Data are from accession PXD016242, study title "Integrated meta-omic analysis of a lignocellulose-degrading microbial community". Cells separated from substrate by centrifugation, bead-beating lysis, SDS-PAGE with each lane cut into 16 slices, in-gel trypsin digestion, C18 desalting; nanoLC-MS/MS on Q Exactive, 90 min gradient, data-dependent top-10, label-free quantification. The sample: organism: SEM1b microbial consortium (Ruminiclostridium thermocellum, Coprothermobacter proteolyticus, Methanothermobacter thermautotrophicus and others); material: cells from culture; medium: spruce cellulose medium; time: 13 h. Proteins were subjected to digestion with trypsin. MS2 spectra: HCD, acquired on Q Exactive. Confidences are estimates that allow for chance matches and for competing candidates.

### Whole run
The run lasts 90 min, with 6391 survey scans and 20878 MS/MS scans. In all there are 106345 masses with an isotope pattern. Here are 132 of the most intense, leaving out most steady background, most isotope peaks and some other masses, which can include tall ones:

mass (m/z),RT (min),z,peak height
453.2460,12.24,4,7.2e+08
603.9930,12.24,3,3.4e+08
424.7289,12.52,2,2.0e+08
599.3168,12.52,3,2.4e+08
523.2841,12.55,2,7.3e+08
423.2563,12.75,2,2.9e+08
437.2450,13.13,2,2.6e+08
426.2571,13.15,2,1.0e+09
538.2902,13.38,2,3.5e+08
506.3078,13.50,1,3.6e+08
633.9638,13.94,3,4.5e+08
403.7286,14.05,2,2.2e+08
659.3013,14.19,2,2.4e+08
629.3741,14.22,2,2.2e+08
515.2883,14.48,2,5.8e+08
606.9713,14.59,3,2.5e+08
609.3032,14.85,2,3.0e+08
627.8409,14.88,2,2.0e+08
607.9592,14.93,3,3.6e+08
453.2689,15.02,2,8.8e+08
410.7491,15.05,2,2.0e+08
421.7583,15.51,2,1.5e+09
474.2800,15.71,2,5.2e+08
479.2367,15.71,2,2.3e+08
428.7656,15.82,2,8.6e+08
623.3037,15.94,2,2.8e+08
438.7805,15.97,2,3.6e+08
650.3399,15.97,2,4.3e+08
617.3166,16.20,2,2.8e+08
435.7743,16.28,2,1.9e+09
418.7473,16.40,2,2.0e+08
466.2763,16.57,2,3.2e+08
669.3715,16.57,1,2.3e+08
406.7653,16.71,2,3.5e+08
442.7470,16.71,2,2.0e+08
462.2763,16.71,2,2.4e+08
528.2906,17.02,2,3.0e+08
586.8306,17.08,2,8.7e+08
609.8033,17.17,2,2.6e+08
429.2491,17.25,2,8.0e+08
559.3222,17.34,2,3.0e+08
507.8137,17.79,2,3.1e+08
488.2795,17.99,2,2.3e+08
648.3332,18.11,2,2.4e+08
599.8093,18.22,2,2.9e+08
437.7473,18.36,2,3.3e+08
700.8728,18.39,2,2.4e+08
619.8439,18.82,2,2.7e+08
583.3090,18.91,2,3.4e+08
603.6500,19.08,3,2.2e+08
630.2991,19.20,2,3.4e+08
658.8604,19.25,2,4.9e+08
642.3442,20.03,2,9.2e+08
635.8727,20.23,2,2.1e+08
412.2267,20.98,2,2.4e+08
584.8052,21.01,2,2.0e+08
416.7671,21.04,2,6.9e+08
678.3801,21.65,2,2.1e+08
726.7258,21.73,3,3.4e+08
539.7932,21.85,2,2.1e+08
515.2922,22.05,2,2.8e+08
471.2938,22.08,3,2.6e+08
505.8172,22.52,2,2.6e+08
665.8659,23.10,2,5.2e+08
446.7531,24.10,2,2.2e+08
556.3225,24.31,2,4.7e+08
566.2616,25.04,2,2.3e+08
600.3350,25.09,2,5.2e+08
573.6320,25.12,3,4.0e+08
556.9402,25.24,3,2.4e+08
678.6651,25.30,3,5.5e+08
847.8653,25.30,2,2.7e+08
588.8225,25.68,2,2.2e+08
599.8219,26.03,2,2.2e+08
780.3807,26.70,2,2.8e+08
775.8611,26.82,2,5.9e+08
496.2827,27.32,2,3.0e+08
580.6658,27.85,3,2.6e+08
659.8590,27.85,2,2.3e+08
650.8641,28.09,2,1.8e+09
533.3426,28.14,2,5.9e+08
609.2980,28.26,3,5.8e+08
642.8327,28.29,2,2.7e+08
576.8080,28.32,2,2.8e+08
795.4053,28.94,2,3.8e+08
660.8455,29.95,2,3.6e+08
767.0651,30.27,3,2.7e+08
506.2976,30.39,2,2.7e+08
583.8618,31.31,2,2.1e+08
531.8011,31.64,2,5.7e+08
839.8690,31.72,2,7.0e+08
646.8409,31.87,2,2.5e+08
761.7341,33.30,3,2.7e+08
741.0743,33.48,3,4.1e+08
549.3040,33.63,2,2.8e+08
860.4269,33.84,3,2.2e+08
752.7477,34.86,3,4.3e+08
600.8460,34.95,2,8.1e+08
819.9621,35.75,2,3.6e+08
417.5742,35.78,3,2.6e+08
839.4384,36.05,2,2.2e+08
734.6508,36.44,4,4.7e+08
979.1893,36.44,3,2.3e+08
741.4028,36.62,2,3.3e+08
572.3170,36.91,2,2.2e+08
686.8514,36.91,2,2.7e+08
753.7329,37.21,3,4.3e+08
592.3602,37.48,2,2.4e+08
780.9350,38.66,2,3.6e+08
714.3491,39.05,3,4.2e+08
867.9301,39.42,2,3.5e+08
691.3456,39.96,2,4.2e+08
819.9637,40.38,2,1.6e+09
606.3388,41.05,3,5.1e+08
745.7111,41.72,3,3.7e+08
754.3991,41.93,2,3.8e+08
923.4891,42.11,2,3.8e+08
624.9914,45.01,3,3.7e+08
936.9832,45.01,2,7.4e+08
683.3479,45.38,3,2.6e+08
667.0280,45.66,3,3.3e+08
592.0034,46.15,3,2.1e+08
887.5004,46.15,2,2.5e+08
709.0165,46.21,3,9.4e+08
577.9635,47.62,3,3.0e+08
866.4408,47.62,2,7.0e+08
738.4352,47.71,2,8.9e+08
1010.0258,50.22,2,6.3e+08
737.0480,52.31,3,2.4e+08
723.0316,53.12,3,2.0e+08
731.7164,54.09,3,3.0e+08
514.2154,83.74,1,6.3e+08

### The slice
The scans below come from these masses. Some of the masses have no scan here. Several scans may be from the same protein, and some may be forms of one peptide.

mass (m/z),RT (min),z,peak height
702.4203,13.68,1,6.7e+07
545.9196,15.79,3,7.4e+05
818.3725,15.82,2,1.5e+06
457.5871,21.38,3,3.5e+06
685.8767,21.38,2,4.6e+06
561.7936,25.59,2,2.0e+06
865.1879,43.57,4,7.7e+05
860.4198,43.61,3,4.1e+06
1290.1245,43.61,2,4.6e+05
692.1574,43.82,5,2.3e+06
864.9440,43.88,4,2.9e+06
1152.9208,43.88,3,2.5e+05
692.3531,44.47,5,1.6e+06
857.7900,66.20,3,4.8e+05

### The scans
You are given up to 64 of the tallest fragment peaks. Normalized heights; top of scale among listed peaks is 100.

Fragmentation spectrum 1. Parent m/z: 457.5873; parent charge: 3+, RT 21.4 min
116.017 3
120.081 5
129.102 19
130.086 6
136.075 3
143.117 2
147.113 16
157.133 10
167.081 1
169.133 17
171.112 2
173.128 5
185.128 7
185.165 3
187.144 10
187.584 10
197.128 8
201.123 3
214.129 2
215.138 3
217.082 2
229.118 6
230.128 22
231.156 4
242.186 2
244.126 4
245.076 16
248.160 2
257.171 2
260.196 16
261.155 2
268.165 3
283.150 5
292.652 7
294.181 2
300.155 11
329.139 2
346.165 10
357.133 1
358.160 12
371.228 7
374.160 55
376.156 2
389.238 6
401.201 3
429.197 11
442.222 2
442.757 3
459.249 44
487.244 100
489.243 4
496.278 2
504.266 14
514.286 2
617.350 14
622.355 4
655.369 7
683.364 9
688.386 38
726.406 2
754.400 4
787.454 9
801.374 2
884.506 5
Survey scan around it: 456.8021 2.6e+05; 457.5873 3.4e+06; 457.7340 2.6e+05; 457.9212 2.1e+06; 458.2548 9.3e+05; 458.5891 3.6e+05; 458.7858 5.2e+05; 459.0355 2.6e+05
Assignments:
y1 +K	147.113
y2 +L	260.196
y3 +E	389.238
y4 +D	504.266
y5 +L	617.350
y6 +A	688.386
y7 +V	787.454
y8 +P	884.506
y8++	442.757
b2 +RG	214.129
b3 +C[+57.0215]	374.160
b3++	187.584
b4 +L	487.244
b4++	244.126
b5++ +P	292.652
b6 +V	683.364
b7 +A	754.400
y1-H2O	129.102
y1-NH3	130.086
y2-H2O	242.186
y3-H2O	371.228
b3-NH3	357.133
a3	346.165
a4	459.249
a6	655.369
a7	726.406
int(VA-CO)	143.117
int(AL-CO)	157.133
int(PV-CO)	169.133
int(VA)	171.112
int(AL)	185.128
int(PV)	197.128
int(LD-CO)	201.123
int(DE-CO)	217.082
int(LD)	229.118
int(DE)	245.076
int(PVA)	268.165
int(ALD)	300.155
int(LDE)	358.160
int(ALDE)	429.197
int(PVALD)	496.278
Best candidate: RGC[+57.0215]LPVALDELK, secure, 99%

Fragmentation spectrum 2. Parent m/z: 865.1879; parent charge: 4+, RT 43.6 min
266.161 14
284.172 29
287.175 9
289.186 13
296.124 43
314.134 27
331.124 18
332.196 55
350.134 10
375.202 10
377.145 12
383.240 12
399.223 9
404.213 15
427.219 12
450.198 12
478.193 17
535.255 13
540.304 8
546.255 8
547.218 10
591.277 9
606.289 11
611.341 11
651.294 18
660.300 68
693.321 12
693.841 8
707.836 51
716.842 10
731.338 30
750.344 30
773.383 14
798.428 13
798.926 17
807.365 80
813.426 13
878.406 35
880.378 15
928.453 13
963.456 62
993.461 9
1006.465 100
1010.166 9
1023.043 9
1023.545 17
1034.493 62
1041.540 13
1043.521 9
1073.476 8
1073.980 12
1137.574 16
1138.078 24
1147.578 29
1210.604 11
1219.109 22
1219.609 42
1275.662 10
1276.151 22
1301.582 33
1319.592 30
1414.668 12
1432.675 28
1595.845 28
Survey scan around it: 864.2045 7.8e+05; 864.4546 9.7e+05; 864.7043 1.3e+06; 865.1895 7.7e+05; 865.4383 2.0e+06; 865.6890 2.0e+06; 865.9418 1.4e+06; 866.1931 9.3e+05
Assignments:
y2 +HK	284.172
y3 +V	383.240
y7	813.426
y8 +D	928.453
y9 +L	1041.540
y14	1595.845
y14++	798.428
y18++	1023.043
y20++ +NN[+0.9840]	1137.574
y21++ +Y	1219.109
y22++ +L	1275.662
b3 +AFI	332.196
y2-H2O	266.161
y21-NH3++	1210.604
y14++ isotope	798.926
y18++ isotope	1023.545
y20++ isotope	1138.078
y21++ isotope	1219.609
Best candidate: AFIVTDNFLYNN[+0.9840]GYTKPITDKLDEMGIVHK, favoured, 70% / AFIVTDNFLYN[+0.9840]NGYTKPITDKLDEMGIVHK, outside chance, 15%

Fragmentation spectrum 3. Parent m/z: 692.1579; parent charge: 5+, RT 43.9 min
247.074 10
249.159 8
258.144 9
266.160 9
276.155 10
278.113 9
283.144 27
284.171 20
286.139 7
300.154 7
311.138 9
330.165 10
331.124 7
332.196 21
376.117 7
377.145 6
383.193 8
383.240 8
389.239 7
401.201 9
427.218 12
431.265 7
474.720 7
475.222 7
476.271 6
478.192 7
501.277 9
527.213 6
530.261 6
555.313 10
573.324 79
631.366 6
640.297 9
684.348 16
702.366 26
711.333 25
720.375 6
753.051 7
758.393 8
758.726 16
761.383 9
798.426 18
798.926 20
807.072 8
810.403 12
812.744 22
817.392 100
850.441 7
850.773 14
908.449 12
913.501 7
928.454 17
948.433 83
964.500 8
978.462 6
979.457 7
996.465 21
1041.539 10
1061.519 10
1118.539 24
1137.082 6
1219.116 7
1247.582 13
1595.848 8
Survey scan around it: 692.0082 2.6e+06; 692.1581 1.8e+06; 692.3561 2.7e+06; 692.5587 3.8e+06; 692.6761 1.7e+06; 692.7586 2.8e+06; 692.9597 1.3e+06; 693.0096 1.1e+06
Assignments:
y2 +HK	284.171
y3 +V	383.240
y8	928.454
y9 +L	1041.539
y14	1595.848
y14++	798.426
y19+++	720.375
y20++ +N	1137.082
y20+++	758.393
y21+++ +Y	812.744
y22+++ +L	850.441
b3 +AFI	332.196
b4 +V	431.265
b7 +TDN	761.383
b8 +F	908.449
y2-H2O	266.160
y12-H2O++	684.348
int(ITD)	330.165
int(TDN)	331.124
int(DEM)	376.117
int(DNF)	377.145
int(PITD)	427.218
int(TDNF)	478.192
int(PITDK)	555.313
y20+++ isotope	758.726
y14++ isotope	798.926
y22+++ isotope	850.773
Best candidate: AFIVTDNFLYNNGYTKPITDKLDEMGIVHK, probable, 90%

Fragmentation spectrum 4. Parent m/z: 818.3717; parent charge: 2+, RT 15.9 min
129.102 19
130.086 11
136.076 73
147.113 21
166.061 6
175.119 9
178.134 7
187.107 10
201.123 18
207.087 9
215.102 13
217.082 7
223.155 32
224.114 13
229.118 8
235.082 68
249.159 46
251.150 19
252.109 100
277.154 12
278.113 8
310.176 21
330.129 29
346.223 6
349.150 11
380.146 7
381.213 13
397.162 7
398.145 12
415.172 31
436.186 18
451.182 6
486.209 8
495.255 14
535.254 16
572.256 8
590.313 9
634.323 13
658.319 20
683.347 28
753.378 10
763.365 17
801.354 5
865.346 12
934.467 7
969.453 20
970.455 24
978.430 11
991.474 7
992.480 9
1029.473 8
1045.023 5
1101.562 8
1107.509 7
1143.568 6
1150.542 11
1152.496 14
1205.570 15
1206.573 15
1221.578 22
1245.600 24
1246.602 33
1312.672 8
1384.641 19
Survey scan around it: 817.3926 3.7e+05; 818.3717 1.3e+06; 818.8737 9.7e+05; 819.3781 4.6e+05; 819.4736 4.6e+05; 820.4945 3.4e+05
Assignments:
y1 +K	147.113
y2 +Y	310.176
y3 +A	381.213
y4 +N	495.255
y5 +Y	658.319
y7 +YI	934.467
y9 +SE	1150.542
y10 +A	1221.578
y11 +Y	1384.641
b2 +NH	252.109
b3 +Y	415.172
b4 +A	486.209
b7 +SEY	865.346
b8 +I	978.430
y1-H2O	129.102
y1-NH3	130.086
b2-NH3	235.082
b3-H2O	397.162
b3-NH3	398.145
a2	224.114
int(SE)	217.082
int(YI-CO)	249.159
int(YI)	277.154
int(YN)	278.113
int(YNA)	349.150
int(SEY)	380.146
int(YASE)	451.182
imm Y	136.076
Best candidate: NHYASEYIYNAYK, probable, 90%

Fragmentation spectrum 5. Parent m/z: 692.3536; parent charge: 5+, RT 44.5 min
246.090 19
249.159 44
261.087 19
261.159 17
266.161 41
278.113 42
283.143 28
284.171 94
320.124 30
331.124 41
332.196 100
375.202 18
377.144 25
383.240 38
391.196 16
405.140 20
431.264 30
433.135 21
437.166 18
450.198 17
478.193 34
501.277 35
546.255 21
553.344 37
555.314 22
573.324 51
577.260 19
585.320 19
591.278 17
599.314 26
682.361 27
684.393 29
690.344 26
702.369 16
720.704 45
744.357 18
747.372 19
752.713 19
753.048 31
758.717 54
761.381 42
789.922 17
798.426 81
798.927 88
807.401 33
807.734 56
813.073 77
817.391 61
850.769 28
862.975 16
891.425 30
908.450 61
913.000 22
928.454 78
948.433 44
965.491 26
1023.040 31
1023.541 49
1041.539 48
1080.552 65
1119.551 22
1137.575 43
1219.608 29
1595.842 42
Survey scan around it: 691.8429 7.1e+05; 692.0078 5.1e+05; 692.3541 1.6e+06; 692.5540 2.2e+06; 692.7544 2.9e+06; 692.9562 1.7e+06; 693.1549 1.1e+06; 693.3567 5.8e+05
Compared with scan 3, the neutral mass is about 0.98 Da heavier. The peaks in common include that scan's b7, b8, y2, y3, y8, y9, y14 and y14++. Moved by the same mass, divided by the ion's charge: that scan's y19+++ to 720.704, y20++ to 1137.575, y20+++ to 758.717, y21+++ to 813.073, y22+++ to 850.769.
Assignments:
y2 +HK	284.171
y3 +V	383.240
y5 +GI	553.344
y8 +DEM	928.454
y9 +L	1041.539
y10++ +K	585.320
y14	1595.842
y14++	798.426
y16++ +TK	913.000
y18++ +GY	1023.040
y18+++	682.361
y19++ +N[+0.9840]	1080.552
y19+++	720.704
y20++ +N	1137.575
y20+++	758.717
y21+++ +Y	813.073
y22+++ +L	850.769
b3 +AFI	332.196
b4 +V	431.264
b7 +TDN	761.381
b8 +F	908.450
y2-H2O	266.161
b7-NH3	744.357
b8-NH3	891.425
int(FI)	261.159
int(YN)	278.113
int(TDN)	331.124
int(NFL)	375.202
int(DNF)	377.144
int(LYN)	391.196
int(DEMG)	433.135
int(N[+0.9840]GYT)	437.166
int(TDNF)	478.193
int(PITDK)	555.314
y14++ isotope	798.927
y18++ isotope	1023.541
Best candidate: AFIVTDNFLYNN[+0.9840]GYTKPITDKLDEMGIVHK, probable, 95%

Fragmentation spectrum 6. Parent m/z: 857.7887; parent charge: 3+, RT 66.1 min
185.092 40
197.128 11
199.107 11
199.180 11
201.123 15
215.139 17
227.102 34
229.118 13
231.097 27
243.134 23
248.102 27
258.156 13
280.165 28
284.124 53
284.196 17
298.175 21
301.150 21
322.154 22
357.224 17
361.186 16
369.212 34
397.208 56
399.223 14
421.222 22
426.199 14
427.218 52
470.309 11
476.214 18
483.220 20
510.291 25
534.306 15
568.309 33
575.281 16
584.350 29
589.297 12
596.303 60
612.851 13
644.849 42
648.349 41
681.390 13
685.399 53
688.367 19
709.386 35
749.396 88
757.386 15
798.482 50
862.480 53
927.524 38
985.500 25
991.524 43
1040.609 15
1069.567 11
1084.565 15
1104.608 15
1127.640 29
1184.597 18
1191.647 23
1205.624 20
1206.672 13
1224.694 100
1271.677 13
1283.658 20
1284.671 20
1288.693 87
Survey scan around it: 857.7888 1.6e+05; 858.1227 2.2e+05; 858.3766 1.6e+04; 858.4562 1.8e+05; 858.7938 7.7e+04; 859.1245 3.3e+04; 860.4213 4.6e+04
Assignments:
y2 +M[+15.9949]R	322.154
y3 +V	421.222
y4 +L	534.306
y5 +N	648.349
y6 +T	749.396
y7 +L	862.480
y8 +E	991.524
y9 +L	1104.608
y10 +S	1191.647
y11 +P	1288.693
y11++	644.849
b5	426.199
b6 +G	483.220
b7 +I	596.303
b8 +I	709.386
b11 +GW[+3.9949]I	1069.567
b12 +D	1184.597
b13 +V	1283.658
y2-CH4SO	258.156
y3-CH4SO	357.224
y4-CH4SO	470.309
y5-CH4SO	584.350
y6-CH4SO	685.399
y7-CH4SO	798.482
y8-CH4SO	927.524
y9-CH4SO	1040.609
y10-CH4SO	1127.640
y11-CH4SO	1224.694
y11-NH3	1271.677
y11-CH4SO++	612.851
a7	568.309
a8	681.390
int(PSL-H2O)	280.165
int(PEG)	284.124
int(GII)	284.196
int(PSL)	298.175
int(IGW[+3.9949])	361.186
int(PEGI)	397.208
int(PSLE)	427.218
int(GW[+3.9949]ID)	476.214
int(PEGII)	510.291
b13 isotope	1284.671
Best candidate: AGAPEGIIGW[+3.9949]IDVPSLELTNLVM[+15.9949]R, probable, 85%

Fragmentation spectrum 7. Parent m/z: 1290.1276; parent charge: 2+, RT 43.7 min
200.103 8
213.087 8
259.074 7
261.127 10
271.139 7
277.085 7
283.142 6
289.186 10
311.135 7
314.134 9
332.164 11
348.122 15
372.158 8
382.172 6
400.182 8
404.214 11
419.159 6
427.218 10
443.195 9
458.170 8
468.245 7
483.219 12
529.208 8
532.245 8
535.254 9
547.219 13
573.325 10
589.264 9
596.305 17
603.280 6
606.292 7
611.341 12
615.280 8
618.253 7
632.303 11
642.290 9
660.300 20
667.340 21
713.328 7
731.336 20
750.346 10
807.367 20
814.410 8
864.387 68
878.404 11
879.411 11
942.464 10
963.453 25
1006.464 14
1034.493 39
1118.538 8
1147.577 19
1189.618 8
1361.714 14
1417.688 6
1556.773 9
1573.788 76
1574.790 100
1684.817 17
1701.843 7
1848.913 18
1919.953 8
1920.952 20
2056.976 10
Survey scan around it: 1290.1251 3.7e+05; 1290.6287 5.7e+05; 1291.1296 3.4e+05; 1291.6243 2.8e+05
Assignments:
y3 +AAK	289.186
y4 +D	404.214
y5 +M	535.254
y6 +A	606.292
y8 +GS	750.346
y9 +G	807.367
y10 +G	864.387
y11 +V	963.453
y12 +A	1034.493
y13 +I	1147.577
y15 +TI	1361.714
y17 +PD	1573.788
y18 +Q	1701.843
y19 +F	1848.913
y20 +A	1919.953
b3 +AGA	200.103
b4 +A	271.139
b5 +E	400.182
b6 +M[+15.9949]	547.219
b7 +L	660.300
b8 +A	731.336
b9 +F	878.404
b10 +Q	1006.464
y6-NH3	589.264
y17-NH3	1556.773
y18-NH3	1684.817
b5-H2O	382.172
b6-CH4SO	483.219
b6-H2O	529.208
b7-CH4SO	596.305
b7-H2O	642.290
b8-CH4SO	667.340
b8-H2O	713.328
b9-CH4SO	814.410
b10-CH4SO	942.464
a7	632.303
int(PD)	213.087
int(EM[+15.9949]-H2O)	259.074
int(M[+15.9949]L)	261.127
int(EM[+15.9949])	277.085
int(PDT)	314.134
int(M[+15.9949]LA)	332.164
int(AEM[+15.9949])	348.122
int(AAEM[+15.9949])	419.159
int(PDTI)	427.218
int(PDTIIA)	611.341
b9 isotope	879.411
y17 isotope	1574.790
Best candidate: AGAAEM[+15.9949]LAFQPDTIIAVGGGSAMDAAK, secure, 99%

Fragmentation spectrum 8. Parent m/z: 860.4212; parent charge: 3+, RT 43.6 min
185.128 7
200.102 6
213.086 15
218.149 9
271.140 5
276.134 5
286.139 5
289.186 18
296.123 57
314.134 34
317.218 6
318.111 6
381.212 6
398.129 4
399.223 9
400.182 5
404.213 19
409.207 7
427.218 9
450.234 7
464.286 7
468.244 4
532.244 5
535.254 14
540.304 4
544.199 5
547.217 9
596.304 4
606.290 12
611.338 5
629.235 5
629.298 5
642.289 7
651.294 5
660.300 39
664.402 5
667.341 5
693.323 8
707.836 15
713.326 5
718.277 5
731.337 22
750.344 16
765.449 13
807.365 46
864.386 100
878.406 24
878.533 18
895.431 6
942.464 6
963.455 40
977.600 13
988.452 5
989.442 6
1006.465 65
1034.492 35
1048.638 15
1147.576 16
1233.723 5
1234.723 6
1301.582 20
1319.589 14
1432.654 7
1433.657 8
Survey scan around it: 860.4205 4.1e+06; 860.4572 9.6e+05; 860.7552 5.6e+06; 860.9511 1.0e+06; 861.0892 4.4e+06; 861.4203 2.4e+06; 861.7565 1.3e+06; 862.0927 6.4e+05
Same neutral mass as scan 7, at another charge and at about the same time. Shared peaks include that scan's y5, y6, y8, y9, y10, y11, y12 and y13.
Assignments:
y2 +AK	218.149
y3 +A	289.186
y4 +D	404.213
y5 +M	535.254
y6 +A	606.290
y7 +S	693.323
y8 +G	750.344
y9 +G	807.365
y10 +G	864.386
y11 +V	963.455
y12 +A	1034.492
y13 +I	1147.576
b3 +AGA	200.102
b4 +A	271.140
b5 +E	400.182
b6 +M[+15.9949]	547.217
b7 +L	660.300
b8 +A	731.337
b9 +F	878.406
b10 +Q	1006.465
b13 +PDT	1319.589
b7-CH4SO	596.304
b7-H2O	642.289
b8-CH4SO	667.341
b8-H2O	713.326
b10-CH4SO	942.464
b10-H2O	988.452
b10-NH3	989.442
b13-H2O	1301.582
int(LA)	185.128
int(PD)	213.086
int(FQ)	276.134
int(PDT-H2O)	296.123
int(PDT)	314.134
int(AMD)	318.111
int(PDTI)	427.218
int(PDTII)	540.304
int(PDTIIA)	611.338
Best candidate: AGAAEM[+15.9949]LAFQPDTIIAVGGGSAMDAAK, secure, 99%
Probable co-eluting peptide: GAEDNGQAVITSLFAVK [z=2] - y3 317.218, y4 464.286, b6 544.199, y6 664.402, y7 765.449, y8 878.533, y9 977.600, y10 1048.638, y12 1233.723

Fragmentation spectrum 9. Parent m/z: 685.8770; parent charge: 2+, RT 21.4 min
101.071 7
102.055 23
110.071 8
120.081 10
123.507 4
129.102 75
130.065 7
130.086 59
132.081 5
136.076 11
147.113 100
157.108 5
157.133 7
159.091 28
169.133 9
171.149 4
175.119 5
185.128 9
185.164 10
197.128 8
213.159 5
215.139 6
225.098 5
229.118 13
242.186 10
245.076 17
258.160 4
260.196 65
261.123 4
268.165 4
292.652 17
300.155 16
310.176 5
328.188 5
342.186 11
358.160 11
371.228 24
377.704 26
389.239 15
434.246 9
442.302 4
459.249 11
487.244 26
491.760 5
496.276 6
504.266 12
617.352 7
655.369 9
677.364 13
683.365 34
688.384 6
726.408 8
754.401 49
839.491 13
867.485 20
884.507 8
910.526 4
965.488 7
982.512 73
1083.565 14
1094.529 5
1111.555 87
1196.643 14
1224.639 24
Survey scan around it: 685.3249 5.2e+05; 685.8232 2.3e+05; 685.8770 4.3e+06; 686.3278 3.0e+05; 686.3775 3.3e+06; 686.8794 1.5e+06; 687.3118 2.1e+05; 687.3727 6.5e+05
Same neutral mass as scan 1, at another charge and at about the same time. Recurring here: scan 1's b7, y1, y2, y3, y4, y5, y6 and y8.
Assignments:
y1 +K	147.113
y2 +L	260.196
y3 +E	389.239
y4 +D	504.266
y5 +L	617.352
y6 +A	688.384
y8 +PV	884.507
b4	487.244
b6 +PV	683.365
b6++	342.186
b7 +A	754.401
b7++	377.704
b8 +L	867.485
b8++	434.246
b9 +D	982.512
b9++	491.760
b10 +E	1111.555
b11 +L	1224.639
y1-H2O	129.102
y1-NH3	130.086
y2-H2O	242.186
y3-H2O	371.228
y11-H2O	1196.643
b9-NH3	965.488
b10-NH3	1094.529
a4	459.249
a6	655.369
a7	726.408
a8	839.491
a10	1083.565
precursor-NH3++	677.364
int(AL-CO)	157.133
int(PV-CO)	169.133
int(AL)	185.128
int(PV)	197.128
int(LD)	229.118
int(DE)	245.076
int(PVA)	268.165
int(ALD)	300.155
int(LDE)	358.160
int(PVALD)	496.276
imm E	102.055
Best candidate: RGC[+57.0215]LPVALDELK, secure, 99%

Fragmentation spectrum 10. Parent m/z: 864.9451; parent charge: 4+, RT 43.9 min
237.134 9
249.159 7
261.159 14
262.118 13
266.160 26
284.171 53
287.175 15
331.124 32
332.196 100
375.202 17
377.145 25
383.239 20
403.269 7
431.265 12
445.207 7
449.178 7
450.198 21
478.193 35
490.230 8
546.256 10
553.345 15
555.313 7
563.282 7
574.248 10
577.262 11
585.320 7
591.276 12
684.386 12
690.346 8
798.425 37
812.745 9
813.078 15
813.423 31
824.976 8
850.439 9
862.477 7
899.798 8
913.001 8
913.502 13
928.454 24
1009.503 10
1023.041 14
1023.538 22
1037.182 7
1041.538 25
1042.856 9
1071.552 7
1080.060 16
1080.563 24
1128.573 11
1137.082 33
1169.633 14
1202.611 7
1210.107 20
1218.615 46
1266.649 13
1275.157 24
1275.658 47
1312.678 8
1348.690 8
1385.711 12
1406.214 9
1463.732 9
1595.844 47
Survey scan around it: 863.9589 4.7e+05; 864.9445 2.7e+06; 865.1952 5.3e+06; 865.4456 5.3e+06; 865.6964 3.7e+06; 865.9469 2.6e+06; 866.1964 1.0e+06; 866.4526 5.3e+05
Same neutral mass as scan 3, in a different charge state and at about the same time. Recurring here: scan 3's y3, y8, y9, y14, y14++, y20++, y21+++ and y22+++.
Assignments:
y2 +HK	284.171
y3 +V	383.239
y5 +GI	553.345
y6 +M	684.386
y7 +E	813.423
y8 +D	928.454
y9 +L	1041.538
y10 +K	1169.633
y10++	585.320
y12 +TD	1385.711
y14 +PI	1595.844
y14++	798.425
y15++ +K	862.477
y16++ +T	913.001
y18++ +GY	1023.041
y19++ +N	1080.060
y20++ +N	1137.082
y21++ +Y	1218.615
y21+++	812.745
y22++ +L	1275.157
y22+++	850.439
y23++ +F	1348.690
y26+++ +TDN	1009.503
b3 +AFI	332.196
b4 +V	431.265
y2-H2O	266.160
y11-H2O	1266.649
y19-NH3++	1071.552
y20-NH3++	1128.573
y21-NH3++	1210.107
a4	403.269
int(VH)	237.134
int(FI)	261.159
int(NF)	262.118
int(TDN)	331.124
int(NFL)	375.202
int(DNF)	377.145
int(YNNG)	449.178
int(TDNF)	478.193
int(DNFL)	490.230
int(PITDK)	555.313
y21+++ isotope	813.078
y16++ isotope	913.502
y18++ isotope	1023.538
y19++ isotope	1080.563
y22++ isotope	1275.658
Best candidate: AFIVTDNFLYNNGYTKPITDKLDEMGIVHK, secure, 99%

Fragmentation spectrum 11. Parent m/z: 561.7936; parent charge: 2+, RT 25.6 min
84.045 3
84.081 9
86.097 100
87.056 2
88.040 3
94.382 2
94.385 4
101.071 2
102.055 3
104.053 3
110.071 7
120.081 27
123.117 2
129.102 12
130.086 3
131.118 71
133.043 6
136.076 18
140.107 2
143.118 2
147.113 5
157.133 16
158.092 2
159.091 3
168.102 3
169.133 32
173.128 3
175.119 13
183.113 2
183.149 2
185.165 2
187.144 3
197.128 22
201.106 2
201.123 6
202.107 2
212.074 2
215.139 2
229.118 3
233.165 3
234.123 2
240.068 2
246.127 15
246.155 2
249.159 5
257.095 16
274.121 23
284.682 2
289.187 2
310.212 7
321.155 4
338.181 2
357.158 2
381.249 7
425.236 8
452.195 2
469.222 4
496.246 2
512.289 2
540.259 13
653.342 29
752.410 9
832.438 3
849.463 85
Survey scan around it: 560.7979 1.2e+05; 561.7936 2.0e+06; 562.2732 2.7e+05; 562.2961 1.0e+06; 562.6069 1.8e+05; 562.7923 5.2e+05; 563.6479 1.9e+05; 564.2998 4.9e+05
Assignments:
y1 +R	175.119
y2 +Y	338.181
y3 +M	469.222
y4 +A	540.259
y5 +L	653.342
y6 +V	752.410
y7 +P	849.463
y7++	425.236
b2 +LC[+57.0215]	274.121
y1-NH3	158.092
y2-NH3	321.155
y3-NH3	452.195
y7-NH3	832.438
a2	246.127
int(PV-CO)	169.133
int(PV)	197.128
int(PVL)	310.212
int(C[+57.0215]PV)	357.158
int(PVLA)	381.249
int(PVLAM)	512.289
imm L/I	86.097
imm M	104.053
imm C(cam)	133.043
imm Y	136.076
Best candidate: LC[+57.0215]PVLAMYR, secure, 99%

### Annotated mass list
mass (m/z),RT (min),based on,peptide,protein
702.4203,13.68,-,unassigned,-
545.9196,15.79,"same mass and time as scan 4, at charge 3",NHYASEYIYNAYK,Aldehyde-alcohol dehydrogenase (A3DCI2)
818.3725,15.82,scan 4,NHYASEYIYNAYK,Aldehyde-alcohol dehydrogenase (A3DCI2)
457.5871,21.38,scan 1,RGC[+57.0215]LPVALDELK,Aldehyde-alcohol dehydrogenase (A3DCI2)
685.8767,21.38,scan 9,RGC[+57.0215]LPVALDELK,Aldehyde-alcohol dehydrogenase (A3DCI2)
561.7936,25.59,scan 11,LC[+57.0215]PVLAMYR,Aldehyde-alcohol dehydrogenase (A3DCI2)
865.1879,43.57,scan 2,AFIVTDNFLYNN[+0.9840]GYTKPITDKLDEMGIVHK (site uncertain),Aldehyde-alcohol dehydrogenase (A3DCI2)
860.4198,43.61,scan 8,AGAAEM[+15.9949]LAFQPDTIIAVGGGSAMDAAK,Aldehyde-alcohol dehydrogenase (A3DCI2)
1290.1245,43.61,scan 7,AGAAEM[+15.9949]LAFQPDTIIAVGGGSAMDAAK,Aldehyde-alcohol dehydrogenase (A3DCI2)
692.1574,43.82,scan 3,AFIVTDNFLYNNGYTKPITDKLDEMGIVHK,Aldehyde-alcohol dehydrogenase (A3DCI2)
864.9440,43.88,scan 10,AFIVTDNFLYNNGYTKPITDKLDEMGIVHK,Aldehyde-alcohol dehydrogenase (A3DCI2)
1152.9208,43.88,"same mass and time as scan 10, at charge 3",AFIVTDNFLYNNGYTKPITDKLDEMGIVHK,Aldehyde-alcohol dehydrogenase (A3DCI2)
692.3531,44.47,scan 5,AFIVTDNFLYNN[+0.9840]GYTKPITDKLDEMGIVHK,Aldehyde-alcohol dehydrogenase (A3DCI2)
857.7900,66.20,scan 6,AGAPEGIIGW[+3.9949]IDVPSLELTNLVM[+15.9949]R,Aldehyde-alcohol dehydrogenase (A3DCI2)

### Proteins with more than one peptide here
- Scans 1, 2, 3, 4, 5, 6, 7, 8, 9, 10 and 11: 6 peptides of Aldehyde-alcohol dehydrogenase (Cthe_0423, A3DCI2, Acetivibrio thermocellus). These scans cover residues 77-89, 168-191, 343-351, 470-481, 489-518 and 534-560 of its 873 residues.